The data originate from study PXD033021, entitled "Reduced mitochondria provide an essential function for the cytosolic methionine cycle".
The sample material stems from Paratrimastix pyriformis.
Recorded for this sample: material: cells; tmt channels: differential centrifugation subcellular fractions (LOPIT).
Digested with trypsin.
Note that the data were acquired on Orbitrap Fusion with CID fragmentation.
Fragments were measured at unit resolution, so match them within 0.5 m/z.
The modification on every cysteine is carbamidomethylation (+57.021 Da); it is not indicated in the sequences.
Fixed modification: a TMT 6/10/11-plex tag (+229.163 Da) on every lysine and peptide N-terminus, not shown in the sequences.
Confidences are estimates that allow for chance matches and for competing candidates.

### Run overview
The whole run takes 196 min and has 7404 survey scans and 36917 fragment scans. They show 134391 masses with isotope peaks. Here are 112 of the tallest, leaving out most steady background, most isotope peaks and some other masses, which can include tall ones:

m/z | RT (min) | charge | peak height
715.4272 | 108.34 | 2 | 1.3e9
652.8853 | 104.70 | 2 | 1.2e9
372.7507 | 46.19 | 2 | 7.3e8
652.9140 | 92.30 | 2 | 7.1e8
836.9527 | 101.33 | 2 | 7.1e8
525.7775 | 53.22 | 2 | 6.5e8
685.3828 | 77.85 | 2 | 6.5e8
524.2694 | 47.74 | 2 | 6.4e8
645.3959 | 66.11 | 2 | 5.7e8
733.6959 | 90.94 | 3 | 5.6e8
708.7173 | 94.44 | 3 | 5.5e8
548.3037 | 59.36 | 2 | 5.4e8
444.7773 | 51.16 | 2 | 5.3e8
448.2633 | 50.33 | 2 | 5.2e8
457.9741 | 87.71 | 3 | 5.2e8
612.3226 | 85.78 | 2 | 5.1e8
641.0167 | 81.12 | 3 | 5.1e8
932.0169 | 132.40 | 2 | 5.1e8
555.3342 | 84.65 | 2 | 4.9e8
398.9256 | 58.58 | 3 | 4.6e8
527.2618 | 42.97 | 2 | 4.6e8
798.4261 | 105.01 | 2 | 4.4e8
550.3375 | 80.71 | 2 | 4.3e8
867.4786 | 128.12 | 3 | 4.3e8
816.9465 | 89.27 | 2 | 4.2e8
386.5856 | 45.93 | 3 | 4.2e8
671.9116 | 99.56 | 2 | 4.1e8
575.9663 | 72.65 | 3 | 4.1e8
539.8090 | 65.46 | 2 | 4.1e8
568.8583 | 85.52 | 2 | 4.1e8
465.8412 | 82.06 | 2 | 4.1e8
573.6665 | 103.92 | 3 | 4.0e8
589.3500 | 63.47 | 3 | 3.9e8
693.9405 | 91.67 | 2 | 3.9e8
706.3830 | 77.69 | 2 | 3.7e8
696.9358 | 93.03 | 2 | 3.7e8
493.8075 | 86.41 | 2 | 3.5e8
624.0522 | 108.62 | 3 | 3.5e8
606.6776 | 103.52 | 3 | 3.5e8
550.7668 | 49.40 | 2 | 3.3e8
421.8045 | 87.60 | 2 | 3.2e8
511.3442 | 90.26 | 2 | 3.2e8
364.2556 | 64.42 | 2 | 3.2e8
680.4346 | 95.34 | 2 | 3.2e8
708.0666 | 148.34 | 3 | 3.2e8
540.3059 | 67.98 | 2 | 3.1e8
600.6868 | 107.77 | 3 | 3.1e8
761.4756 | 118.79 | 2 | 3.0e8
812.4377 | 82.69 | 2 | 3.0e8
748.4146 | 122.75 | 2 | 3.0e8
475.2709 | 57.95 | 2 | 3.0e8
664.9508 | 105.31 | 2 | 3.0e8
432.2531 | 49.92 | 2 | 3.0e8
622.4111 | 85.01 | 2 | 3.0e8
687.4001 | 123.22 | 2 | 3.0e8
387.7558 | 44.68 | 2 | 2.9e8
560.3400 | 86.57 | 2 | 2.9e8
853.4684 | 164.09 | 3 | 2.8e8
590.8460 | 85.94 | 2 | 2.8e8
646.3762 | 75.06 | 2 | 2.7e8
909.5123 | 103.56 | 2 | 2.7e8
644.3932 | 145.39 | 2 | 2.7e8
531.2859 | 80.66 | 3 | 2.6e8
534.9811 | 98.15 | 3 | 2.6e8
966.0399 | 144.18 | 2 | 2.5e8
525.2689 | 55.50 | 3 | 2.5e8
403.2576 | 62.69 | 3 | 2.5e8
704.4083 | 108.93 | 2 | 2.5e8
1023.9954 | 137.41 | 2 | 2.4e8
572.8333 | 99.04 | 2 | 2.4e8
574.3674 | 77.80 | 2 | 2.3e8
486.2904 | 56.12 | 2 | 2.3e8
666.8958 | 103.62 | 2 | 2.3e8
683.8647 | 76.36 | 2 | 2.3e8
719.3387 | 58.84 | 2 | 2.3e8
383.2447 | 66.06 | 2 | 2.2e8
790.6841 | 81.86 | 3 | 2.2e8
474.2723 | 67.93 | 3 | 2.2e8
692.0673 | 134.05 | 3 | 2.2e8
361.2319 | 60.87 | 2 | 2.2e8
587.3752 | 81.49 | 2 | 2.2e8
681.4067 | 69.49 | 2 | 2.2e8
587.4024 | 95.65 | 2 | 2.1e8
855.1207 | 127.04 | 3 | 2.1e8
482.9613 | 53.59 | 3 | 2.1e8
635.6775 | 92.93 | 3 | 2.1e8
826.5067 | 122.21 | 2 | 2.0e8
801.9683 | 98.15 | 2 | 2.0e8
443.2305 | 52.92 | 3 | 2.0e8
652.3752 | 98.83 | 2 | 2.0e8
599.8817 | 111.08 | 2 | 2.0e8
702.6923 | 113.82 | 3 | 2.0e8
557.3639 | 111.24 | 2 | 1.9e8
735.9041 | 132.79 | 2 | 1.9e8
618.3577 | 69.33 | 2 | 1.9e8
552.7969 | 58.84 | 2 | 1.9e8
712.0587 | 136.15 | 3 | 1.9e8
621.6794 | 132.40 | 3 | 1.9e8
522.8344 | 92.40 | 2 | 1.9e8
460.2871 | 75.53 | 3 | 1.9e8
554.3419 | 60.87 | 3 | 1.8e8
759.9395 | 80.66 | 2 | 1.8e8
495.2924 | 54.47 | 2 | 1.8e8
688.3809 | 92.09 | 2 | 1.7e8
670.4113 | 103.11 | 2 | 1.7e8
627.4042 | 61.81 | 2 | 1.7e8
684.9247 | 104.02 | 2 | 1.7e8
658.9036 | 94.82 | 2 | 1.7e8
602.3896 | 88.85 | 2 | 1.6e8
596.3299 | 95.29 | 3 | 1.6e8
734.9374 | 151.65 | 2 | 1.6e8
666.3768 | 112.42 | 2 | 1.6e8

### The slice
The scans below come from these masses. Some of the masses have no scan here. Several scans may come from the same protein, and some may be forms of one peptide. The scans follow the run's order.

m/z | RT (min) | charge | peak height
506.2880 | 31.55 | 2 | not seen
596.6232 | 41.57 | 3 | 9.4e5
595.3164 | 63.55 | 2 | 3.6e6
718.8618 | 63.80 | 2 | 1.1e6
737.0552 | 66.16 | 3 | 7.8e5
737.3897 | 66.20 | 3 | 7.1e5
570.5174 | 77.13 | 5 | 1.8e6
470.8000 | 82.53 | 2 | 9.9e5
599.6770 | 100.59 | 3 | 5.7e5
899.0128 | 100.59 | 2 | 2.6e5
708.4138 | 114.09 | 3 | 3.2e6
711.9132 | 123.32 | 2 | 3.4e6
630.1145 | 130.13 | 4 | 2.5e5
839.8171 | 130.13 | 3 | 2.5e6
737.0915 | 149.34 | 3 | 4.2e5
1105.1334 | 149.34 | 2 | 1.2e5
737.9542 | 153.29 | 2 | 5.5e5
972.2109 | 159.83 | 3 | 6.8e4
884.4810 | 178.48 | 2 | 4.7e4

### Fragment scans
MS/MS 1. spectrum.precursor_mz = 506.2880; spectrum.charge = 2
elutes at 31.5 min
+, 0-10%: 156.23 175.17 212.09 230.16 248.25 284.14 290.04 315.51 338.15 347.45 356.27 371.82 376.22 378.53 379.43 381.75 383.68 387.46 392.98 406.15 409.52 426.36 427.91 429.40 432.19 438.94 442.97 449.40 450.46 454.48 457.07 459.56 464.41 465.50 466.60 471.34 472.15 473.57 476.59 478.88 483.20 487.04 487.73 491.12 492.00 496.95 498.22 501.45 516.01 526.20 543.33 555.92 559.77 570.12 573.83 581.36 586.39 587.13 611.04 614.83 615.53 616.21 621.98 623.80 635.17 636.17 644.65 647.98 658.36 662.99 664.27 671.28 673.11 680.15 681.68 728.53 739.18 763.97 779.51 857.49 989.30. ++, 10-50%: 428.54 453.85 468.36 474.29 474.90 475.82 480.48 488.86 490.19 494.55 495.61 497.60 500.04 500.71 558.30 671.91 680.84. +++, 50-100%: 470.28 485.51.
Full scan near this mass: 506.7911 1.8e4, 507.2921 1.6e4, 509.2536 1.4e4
ID: unidentified

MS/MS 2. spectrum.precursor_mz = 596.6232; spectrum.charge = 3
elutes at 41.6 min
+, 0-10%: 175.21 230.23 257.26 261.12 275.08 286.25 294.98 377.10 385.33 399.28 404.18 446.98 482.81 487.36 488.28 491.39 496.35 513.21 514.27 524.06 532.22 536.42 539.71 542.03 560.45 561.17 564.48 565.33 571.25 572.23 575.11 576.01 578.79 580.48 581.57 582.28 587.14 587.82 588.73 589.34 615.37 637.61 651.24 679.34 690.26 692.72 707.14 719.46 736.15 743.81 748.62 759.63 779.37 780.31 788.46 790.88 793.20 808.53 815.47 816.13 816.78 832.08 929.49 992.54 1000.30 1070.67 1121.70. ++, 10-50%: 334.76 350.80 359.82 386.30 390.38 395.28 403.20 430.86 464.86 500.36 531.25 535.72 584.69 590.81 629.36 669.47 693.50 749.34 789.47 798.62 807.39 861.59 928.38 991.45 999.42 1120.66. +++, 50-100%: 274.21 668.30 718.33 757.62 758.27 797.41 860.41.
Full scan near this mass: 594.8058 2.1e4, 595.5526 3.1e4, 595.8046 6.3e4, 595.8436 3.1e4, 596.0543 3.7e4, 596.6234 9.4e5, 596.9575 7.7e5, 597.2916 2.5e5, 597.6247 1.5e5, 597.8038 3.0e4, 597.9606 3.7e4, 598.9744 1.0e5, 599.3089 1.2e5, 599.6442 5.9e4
ID: SGGGTEAAMEHQEVR - almost certain, 99%
Peak annotations: y1 175.21, y2 274.21, y5²⁺ 334.76, b6²⁺ 359.82, b7-H2O²⁺ 386.30, b7²⁺ 395.28, y3 403.20, y3 isotope 404.18, b8²⁺ 430.86, y7²⁺ 464.86, b4 488.28, y8²⁺ 500.36, y4-H2O 513.21, y4-NH3 514.27, y4 531.25, y4 isotope 532.22, y9²⁺ 535.72, b5-H2O 571.25, b5-H2O isotope 572.23, b5 589.34, precursor-H2O³⁺ 590.81, b11²⁺ 629.36, y5 668.30, y5 isotope 669.47, y12²⁺ 679.34, b12²⁺ 693.50, b6 718.33, b6 isotope 719.46, b13²⁺ 757.62, y6-H2O 779.37, b7 789.47, y6 797.41, b14²⁺ 807.39, b8 860.41, b8 isotope 861.59, y7 928.38, y7 isotope 929.49, b9 991.45, b9 isotope 992.54, y8 999.42, y8 isotope 1000.30

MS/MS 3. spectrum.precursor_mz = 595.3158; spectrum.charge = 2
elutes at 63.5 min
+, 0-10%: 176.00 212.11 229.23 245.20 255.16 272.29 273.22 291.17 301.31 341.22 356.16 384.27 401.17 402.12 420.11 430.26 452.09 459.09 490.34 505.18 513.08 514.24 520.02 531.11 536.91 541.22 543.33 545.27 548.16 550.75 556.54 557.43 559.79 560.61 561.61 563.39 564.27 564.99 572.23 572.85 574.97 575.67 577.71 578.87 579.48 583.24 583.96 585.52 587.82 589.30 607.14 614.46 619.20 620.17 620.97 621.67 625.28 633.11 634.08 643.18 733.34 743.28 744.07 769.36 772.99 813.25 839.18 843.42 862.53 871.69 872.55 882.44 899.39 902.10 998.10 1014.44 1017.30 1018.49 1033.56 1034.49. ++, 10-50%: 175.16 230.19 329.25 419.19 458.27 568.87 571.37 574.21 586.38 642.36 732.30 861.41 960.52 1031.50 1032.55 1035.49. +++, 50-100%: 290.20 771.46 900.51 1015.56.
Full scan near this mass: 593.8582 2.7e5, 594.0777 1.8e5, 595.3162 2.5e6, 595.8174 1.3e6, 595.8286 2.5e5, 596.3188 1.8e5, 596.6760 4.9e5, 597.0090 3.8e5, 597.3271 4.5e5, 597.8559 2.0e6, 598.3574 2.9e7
ID: VELAEEDR - almost certain, 99%
Peak annotations: y1 175.16, y2-NH3 273.22, y2 290.20, a1 or y5-H2O²⁺ 301.31, b1 329.25, y3-H2O 401.17, y3-NH3 402.12, y3 419.19, y3 isotope 420.11, a2 430.26, b2 458.27, b2 isotope 459.09, a3 543.33, y4 548.16, b3 571.37, b3 isotope 572.23, precursor-H2O²⁺ 586.38, y5 619.20, y5 isotope 620.17, b4 642.36, b4 isotope 643.18, y6 732.30, y6 isotope 733.34, b5 771.46, y7-H2O 843.42, y7 861.41, y7 isotope 862.53, a6 872.55, b6 900.51, b7 1015.56

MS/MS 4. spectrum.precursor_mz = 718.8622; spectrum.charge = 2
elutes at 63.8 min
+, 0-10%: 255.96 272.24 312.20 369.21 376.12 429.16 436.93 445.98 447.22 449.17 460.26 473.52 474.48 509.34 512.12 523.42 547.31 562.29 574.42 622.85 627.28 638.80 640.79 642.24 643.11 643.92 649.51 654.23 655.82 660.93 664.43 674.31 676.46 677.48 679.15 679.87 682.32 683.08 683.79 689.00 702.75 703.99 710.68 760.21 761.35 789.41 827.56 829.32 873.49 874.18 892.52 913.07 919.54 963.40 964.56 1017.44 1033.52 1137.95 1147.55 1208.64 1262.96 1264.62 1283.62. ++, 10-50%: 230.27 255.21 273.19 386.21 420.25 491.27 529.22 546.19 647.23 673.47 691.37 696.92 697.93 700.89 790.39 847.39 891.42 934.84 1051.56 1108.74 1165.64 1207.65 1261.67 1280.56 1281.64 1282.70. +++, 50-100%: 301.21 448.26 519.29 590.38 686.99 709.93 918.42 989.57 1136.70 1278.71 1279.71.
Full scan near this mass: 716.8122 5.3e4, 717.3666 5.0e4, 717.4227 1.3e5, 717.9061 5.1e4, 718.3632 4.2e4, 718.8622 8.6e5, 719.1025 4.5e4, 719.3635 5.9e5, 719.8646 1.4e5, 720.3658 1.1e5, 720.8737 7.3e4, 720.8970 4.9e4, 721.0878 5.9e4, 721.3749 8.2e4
ID: AFAAEATCGGPR - almost certain, 99%
Peak annotations: y2-NH3 255.21, y2 272.24, a1 273.19, b1 301.21, y3-NH3 312.20, y4-NH3 369.21, y4 386.21, a2 420.25, b2 448.26, b2 isotope 449.17, a3 491.27, b3 519.29, y5-NH3 529.22, y5 546.19, y5 isotope 547.31, a4 562.29, b4 590.38, y6 647.23, a5 691.37, precursor-H2O²⁺ 709.93, b6 790.39, y8-H2O 829.32, y8 847.39, b7-H2O 873.49, b7 891.42, b7 isotope 892.52, y9 918.42, y9 isotope 919.54, y10 989.57, b8-H2O 1033.52, b8 1051.56, y11 1136.70, b10-H2O 1147.55, b10 1165.64

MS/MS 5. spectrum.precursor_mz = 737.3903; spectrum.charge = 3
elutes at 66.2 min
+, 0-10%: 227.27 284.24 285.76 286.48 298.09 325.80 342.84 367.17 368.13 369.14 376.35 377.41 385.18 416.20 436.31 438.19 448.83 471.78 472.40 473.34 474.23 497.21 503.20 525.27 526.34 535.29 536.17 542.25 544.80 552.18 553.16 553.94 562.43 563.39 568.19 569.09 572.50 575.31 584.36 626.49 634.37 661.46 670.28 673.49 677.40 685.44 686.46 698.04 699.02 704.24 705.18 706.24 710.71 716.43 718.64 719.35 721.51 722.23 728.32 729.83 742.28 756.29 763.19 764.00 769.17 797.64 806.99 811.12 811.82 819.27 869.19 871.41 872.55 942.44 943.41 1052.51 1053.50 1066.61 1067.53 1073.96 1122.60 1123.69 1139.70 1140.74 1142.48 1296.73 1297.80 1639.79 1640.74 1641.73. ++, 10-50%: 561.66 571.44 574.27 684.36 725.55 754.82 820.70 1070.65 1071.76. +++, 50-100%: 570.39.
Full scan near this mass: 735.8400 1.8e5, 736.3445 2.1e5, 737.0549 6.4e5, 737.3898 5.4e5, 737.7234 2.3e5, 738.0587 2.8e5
ID: DASAPAEAQPEGTANPPK as its M+1 isotope - almost certain, 99%
Peak annotations: y3²⁺ 285.76, y1 376.35, y1 isotope 377.41, b8²⁺ 471.78, y2 473.34, y2 isotope 474.23, y9-H2O²⁺ or y9-NH3²⁺ 561.66, y3 570.39, y3 isotope 571.44, b4 574.27, y4 684.36, y4 isotope 685.44, y12-H2O²⁺ 725.55, b13²⁺ 728.32, b14-H2O²⁺ or b14-NH3²⁺ 754.82, b15-H2O²⁺ or b15-NH3²⁺ 811.82, b15²⁺ 820.70, b16²⁺ 869.19, b7 871.41, b7 isotope 872.55, b8 942.44, b8 isotope 943.41, b9-H2O 1052.51, b9 1070.65, b9 isotope 1071.76, y9-NH3 1122.60, y9-NH3 isotope 1123.69, y9 1139.70, y9 isotope 1140.74, b15 1639.79

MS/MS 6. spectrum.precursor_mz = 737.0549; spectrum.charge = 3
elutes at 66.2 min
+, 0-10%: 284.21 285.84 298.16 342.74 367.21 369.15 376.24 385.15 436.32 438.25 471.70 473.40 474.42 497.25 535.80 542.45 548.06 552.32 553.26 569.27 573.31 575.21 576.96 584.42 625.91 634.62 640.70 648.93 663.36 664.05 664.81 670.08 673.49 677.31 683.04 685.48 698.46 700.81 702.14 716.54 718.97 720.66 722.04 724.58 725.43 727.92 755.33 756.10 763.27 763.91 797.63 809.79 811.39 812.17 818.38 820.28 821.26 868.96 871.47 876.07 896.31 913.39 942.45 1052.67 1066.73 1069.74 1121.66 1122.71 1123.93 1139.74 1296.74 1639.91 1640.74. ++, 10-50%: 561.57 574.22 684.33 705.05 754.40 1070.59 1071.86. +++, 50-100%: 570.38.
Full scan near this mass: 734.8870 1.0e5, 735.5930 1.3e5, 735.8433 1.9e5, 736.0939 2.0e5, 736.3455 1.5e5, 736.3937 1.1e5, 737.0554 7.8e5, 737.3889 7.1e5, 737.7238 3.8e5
ID: DASAPAEAQPEGTANPPK - almost certain, 99%
Peak annotations: y3²⁺ 285.84, y4²⁺ 342.74, y1 376.24, y2 473.40, y2 isotope 474.42, b9²⁺ 535.80, y3-H2O 552.32, y9-H2O²⁺ 561.57, y3 570.38, b4 574.22, b4 isotope 575.21, y4 684.33, y4 isotope 685.48, b13-H2O²⁺ 718.97, b13²⁺ 727.92, b14-H2O²⁺ 754.40, b15-H2O²⁺ 811.39, b15²⁺ 820.28, b16²⁺ 868.96, b7 871.47, b8 942.45, b9 1070.59, y9-H2O 1121.66, y9-NH3 1122.71, y9 1139.74, b15 1639.91, b15 isotope 1640.74

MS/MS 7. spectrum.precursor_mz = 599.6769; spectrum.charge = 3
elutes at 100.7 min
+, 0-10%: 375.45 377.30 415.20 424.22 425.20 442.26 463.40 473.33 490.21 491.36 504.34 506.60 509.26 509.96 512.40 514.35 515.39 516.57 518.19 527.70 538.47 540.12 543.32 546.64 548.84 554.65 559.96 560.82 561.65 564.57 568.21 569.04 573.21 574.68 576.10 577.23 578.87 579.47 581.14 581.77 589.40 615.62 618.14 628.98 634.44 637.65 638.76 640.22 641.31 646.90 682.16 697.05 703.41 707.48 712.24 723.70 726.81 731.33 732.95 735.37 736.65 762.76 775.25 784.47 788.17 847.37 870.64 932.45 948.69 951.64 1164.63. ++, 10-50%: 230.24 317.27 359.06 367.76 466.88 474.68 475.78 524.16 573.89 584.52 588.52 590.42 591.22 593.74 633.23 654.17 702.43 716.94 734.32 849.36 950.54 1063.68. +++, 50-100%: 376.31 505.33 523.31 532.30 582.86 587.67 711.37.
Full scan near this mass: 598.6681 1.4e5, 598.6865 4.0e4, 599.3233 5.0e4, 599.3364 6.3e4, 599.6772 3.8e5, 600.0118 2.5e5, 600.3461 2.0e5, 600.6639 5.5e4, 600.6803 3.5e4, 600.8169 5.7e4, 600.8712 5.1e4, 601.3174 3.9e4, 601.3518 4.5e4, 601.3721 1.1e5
ID: QSSGLFTITQEK - almost certain, 99%
Peak annotations: y3²⁺ 317.27, y4²⁺ 367.76, y1 376.31, y1 isotope 377.30, b7-H2O²⁺ 466.88, y6²⁺ 474.68, b7²⁺ 475.78, a3 504.34, y2 505.33, b8-H2O²⁺ 523.31, b3 or b8²⁺ 532.30, b9-H2O²⁺ 573.89, b9²⁺ 582.86, precursor-H2O³⁺ 593.74, y9²⁺ or y3 633.23, b10²⁺ 646.90, b5 702.43, b5 isotope 703.41, b11²⁺ 711.37, y4 734.32, y4 isotope 735.37, b6 849.36, y6 948.69, b7 950.54, b7 isotope 951.64, b8 1063.68, b9 1164.63

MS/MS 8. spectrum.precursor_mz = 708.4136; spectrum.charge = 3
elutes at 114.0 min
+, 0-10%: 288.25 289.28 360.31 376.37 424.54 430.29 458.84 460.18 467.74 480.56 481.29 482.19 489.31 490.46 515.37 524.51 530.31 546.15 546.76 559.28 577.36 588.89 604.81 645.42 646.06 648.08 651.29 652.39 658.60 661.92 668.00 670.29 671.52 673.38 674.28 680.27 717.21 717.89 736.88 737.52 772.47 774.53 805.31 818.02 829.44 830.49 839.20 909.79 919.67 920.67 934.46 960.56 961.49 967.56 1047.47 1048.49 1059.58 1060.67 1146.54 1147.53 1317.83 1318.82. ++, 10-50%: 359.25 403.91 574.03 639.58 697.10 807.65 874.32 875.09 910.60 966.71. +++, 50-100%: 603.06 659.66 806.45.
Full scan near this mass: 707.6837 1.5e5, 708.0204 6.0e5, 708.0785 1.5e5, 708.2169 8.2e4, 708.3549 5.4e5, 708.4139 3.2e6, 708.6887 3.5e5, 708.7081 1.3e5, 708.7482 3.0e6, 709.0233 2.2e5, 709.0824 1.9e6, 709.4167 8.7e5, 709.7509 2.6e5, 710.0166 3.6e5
ID: NLGHPVDELIPGYIK - highly likely, 95%
Peak annotations: y1-NH3 359.25, y1-NH3 isotope 360.31, y1 376.37, y5²⁺ 403.91, y2 489.31, y2 isotope 490.46, b8²⁺ 546.15, b9²⁺ 603.06, b4 651.29, b10²⁺ 659.66, y5 806.45, b13²⁺ 818.02, b6-H2O 829.44, b14²⁺ 874.32, y6 919.67, y6 isotope 920.67, b10 1317.83

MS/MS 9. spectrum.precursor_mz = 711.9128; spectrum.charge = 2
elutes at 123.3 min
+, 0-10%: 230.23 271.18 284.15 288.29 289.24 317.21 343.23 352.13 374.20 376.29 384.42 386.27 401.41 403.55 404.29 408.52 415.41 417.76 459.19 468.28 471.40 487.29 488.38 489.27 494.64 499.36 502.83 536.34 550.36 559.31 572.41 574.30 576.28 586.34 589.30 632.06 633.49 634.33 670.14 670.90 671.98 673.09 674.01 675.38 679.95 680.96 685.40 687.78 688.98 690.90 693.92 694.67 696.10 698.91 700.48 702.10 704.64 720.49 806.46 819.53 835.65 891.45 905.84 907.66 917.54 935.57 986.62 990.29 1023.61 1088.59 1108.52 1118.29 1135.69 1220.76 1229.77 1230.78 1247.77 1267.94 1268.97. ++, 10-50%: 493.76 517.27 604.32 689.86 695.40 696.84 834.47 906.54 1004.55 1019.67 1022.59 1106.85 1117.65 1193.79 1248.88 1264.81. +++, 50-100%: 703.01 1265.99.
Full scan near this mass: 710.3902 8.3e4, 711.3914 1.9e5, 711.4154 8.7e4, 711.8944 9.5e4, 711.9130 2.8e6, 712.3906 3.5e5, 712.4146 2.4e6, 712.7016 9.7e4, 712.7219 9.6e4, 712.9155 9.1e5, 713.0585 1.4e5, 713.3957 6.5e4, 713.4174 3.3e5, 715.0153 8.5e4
ID: SSLSVMTSLLR - almost certain, 99%
Peak annotations: y2-NH3 271.18, a1 289.24, b1 317.21, a2 376.29, b2-H2O 386.27, y3 401.41, b2 404.29, y4 488.38, a3 489.27, b3-H2O 499.36, b3 517.27, b4-H2O 586.34, y5 589.30, b4 604.32, a5 675.38, b5-H2O 685.40, precursor-H2O²⁺ 703.01, y6 720.49, y7 819.53, b6 834.47, b6 isotope 835.65, y8 906.54, y8 isotope 907.66, b7-H2O 917.54, b7 935.57, b8-H2O 1004.55, y9 1019.67, b8 1022.59, b8 isotope 1023.61, y10 1106.85, b9-H2O 1117.65, b9 1135.69, b10 1248.88

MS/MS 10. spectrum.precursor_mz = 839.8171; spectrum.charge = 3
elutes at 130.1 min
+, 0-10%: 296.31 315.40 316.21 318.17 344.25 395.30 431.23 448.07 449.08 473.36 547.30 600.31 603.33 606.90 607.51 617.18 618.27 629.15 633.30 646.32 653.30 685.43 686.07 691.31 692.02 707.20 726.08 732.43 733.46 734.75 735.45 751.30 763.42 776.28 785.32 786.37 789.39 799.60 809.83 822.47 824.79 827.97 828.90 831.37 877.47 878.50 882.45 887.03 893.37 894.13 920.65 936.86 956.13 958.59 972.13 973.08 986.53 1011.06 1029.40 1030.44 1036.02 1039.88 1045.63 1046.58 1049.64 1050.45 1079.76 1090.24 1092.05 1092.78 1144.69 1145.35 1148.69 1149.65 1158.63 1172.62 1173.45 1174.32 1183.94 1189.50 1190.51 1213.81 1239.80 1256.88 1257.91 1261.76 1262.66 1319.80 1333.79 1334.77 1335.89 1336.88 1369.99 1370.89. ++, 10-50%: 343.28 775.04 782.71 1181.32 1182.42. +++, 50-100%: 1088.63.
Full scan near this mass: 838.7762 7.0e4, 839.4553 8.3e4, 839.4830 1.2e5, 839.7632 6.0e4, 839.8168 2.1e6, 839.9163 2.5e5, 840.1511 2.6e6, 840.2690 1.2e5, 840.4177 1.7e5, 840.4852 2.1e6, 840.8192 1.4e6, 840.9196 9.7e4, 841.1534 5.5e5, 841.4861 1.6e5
ID: LPYEGMEVIGKPVVVICR - almost certain, 99%
Peak annotations: a1 315.40, b1 343.28, y9²⁺ 629.15, y10²⁺ 685.43, b4 732.43, b4 isotope 733.46, b5 789.39, b7 1049.64, b16²⁺ 1092.05, b8 1148.69, b8 isotope 1149.65, y9 1256.88, y10 1369.99, y10 isotope 1370.89

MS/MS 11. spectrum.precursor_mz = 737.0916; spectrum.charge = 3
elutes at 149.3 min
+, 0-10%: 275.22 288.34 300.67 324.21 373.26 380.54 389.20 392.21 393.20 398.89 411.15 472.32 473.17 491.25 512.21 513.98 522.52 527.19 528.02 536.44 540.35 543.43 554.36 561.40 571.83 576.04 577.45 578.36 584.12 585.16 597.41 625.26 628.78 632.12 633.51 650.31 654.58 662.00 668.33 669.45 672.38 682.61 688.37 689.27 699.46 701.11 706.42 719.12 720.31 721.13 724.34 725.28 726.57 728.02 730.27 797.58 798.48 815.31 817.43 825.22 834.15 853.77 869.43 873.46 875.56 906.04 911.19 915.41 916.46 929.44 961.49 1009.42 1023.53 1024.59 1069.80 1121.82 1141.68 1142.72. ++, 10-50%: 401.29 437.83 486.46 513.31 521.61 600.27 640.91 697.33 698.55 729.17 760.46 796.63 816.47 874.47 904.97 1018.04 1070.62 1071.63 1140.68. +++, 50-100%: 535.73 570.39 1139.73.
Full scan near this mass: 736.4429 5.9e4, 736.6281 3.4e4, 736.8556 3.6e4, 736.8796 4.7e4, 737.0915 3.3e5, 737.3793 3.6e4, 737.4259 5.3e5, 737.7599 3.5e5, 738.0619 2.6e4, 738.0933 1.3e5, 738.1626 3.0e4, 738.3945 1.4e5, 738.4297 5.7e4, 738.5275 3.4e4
ID: ASVICNPVPLLSGEAALLR - almost certain, 99%
Peak annotations: y3 401.29, b6²⁺ 437.83, y4 472.32, y4 isotope 473.17, b7²⁺ 486.46, y10²⁺ 521.61, b8²⁺ 535.73, y5 543.43, y11²⁺ 570.39, b4 600.27, b10²⁺ 640.91, y6 672.38, b11²⁺ 697.33, y14²⁺ 725.28, b5 760.46, y15-H2O²⁺ 796.63, y8 816.47, y8 isotope 817.43, b6 874.47, b6 isotope 875.56, b16²⁺ 904.97, b17²⁺ 961.49, b18²⁺ 1018.04, b8 1070.62, b8 isotope 1071.63, y11 1139.73, y11 isotope 1140.68

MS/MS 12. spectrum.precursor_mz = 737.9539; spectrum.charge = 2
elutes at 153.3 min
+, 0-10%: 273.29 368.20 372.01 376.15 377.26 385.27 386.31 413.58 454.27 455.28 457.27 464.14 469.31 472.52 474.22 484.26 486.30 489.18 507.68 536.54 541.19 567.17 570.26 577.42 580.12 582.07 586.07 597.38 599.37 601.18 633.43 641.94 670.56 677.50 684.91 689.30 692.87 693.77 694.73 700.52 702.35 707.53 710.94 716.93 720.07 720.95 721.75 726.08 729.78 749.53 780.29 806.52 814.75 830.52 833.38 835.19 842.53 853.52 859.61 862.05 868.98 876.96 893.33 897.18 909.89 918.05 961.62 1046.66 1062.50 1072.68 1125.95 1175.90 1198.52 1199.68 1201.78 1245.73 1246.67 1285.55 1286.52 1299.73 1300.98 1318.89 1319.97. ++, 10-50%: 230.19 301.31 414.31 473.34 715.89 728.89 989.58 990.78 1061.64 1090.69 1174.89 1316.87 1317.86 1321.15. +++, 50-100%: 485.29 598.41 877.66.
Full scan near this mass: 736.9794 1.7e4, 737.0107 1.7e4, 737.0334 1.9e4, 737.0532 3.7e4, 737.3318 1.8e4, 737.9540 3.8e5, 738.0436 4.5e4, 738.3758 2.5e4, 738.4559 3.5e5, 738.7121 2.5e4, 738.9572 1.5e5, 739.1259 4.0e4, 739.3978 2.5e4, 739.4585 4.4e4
ID: ALALPFFTPLR - almost certain, 99%
Peak annotations: a1 273.29, b1 301.31, y3-NH3 368.20, y3 385.27, a2 386.31, b2 414.31, a3 457.27, y4-NH3 469.31, b3 485.29, y4 486.30, b4 598.41, b4 isotope 599.37, y5 633.43, b5-H2O 677.50, precursor-H2O²⁺ 728.89, b6 842.53, y7 877.66, a7 961.62, b7 989.58, y8 990.78, y9 1061.64, y9 isotope 1062.50, b8-H2O 1072.68, b8 1090.69, y10 1174.89, y10 isotope 1175.90, b10 1300.98

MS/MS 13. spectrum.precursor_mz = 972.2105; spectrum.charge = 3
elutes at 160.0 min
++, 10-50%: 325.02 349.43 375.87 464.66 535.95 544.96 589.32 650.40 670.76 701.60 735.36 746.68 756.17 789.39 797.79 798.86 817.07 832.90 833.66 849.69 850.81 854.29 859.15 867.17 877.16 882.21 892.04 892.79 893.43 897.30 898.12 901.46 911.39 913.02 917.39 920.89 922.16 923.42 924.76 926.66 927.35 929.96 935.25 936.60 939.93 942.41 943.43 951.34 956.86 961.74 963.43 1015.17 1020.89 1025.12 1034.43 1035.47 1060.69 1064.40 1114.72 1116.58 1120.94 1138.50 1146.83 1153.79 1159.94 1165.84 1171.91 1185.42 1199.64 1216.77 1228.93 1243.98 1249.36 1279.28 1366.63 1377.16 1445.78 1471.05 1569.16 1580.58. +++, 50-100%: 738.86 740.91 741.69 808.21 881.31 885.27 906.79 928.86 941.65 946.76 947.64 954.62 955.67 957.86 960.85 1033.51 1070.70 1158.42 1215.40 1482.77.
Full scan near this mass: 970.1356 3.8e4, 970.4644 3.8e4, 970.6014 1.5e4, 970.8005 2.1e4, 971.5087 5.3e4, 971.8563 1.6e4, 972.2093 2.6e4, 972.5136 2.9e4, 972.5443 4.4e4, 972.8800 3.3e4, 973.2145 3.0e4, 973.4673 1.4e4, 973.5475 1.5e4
ID: NIISSALAACSQPLIISPLDNMK - highly likely, 90%
Peak annotations: y5 849.69, y5 isotope 850.81, b15²⁺ 885.27, y14²⁺ 923.42, b7 928.86, b7 isotope 929.96, b16²⁺ 941.65, y6 946.76, y6 isotope 947.64, y7 or b18²⁺ 1033.51, b9 1070.70, y8 1146.83, b12 1445.78

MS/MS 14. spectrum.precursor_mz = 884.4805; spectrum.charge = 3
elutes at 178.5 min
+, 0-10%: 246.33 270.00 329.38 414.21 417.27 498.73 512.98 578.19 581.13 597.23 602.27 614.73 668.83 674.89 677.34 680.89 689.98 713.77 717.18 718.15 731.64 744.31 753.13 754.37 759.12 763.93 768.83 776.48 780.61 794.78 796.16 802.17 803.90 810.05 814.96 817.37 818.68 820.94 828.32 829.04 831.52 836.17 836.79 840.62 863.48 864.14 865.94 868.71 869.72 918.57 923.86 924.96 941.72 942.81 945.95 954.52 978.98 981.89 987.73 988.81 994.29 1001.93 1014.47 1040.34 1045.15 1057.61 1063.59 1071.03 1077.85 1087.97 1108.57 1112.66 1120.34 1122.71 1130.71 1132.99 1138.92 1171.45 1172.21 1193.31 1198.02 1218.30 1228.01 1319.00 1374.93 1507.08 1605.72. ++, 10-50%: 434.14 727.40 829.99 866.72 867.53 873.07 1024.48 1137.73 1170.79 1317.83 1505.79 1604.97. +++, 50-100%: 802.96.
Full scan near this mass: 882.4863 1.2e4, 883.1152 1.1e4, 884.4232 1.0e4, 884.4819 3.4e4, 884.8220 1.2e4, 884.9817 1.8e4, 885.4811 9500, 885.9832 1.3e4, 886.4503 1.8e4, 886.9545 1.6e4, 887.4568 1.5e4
ID: no reliable match

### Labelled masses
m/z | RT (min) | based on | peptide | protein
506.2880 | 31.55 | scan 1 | unknown | -
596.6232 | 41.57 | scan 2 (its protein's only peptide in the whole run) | SGGGTEAAMEHQEVR | DUF590 family protein (A0ABQ8UHW4) (rests on one peptide)
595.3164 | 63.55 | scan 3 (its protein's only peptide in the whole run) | VELAEEDR | Transmembrane protein 231 (A0ABQ8UVF8) (rests on one peptide)
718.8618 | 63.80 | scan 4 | AFAAEATCGGPR | PAS domain S-box protein (A0ABQ8UG43)
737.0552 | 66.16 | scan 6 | DASAPAEAQPEGTANPPK | Chs5-Arf1p-binding protein BUD7/BCH1 (A0ABQ8UGX9)
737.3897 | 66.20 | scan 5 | DASAPAEAQPEGTANPPK as its M+1 isotope | Chs5-Arf1p-binding protein BUD7/BCH1 (A0ABQ8UGX9)
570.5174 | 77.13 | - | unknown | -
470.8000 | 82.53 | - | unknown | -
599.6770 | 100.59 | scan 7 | QSSGLFTITQEK | Chs5-Arf1p-binding protein BUD7/BCH1 (A0ABQ8UGX9)
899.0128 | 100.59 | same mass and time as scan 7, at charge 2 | QSSGLFTITQEK | Chs5-Arf1p-binding protein BUD7/BCH1 (A0ABQ8UGX9)
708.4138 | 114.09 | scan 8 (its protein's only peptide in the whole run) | NLGHPVDELIPGYIK | Phosphatidylserine decarboxylase proenzyme 3 (A0ABQ8UDQ2) (rests on one peptide)
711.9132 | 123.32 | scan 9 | SSLSVMTSLLR | Membrane carrier 2 (M4QUY4)
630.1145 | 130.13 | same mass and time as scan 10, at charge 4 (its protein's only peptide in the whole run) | LPYEGMEVIGKPVVVICR | dihydropyrimidinase (A0ABQ8UDF3) (rests on one peptide)
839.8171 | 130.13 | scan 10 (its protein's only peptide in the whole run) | LPYEGMEVIGKPVVVICR | dihydropyrimidinase (A0ABQ8UDF3) (rests on one peptide)
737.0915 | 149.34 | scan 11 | ASVICNPVPLLSGEAALLR | Chs5-Arf1p-binding protein BUD7/BCH1 (A0ABQ8UGX9)
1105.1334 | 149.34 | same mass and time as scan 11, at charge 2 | ASVICNPVPLLSGEAALLR | Chs5-Arf1p-binding protein BUD7/BCH1 (A0ABQ8UGX9)
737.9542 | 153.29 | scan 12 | ALALPFFTPLR | PAS domain S-box protein (A0ABQ8UG43)
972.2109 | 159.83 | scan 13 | NIISSALAACSQPLIISPLDNMK | Membrane carrier 2 (M4QUY4)
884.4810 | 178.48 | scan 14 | unknown | -

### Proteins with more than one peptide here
- Scans 4 and 12: 2 peptides of PAS domain S-box protein (PAPYR_7768, A0ABQ8UG43). These scans cover residues 116-126 and 395-406 of its 809 residues.
- Scans 5, 6, 7 and 11: 3 peptides of Chs5-Arf1p-binding protein BUD7/BCH1 (PAPYR_5687, A0ABQ8UGX9). These scans cover residues 47-58, 449-467 and 826-843 of its 1363 residues.
- Scans 9 and 13: 2 peptides of Membrane carrier 2 (PAPYR_3574, M4QUY4). These scans cover residues 110-132 and 238-248 of its 349 residues.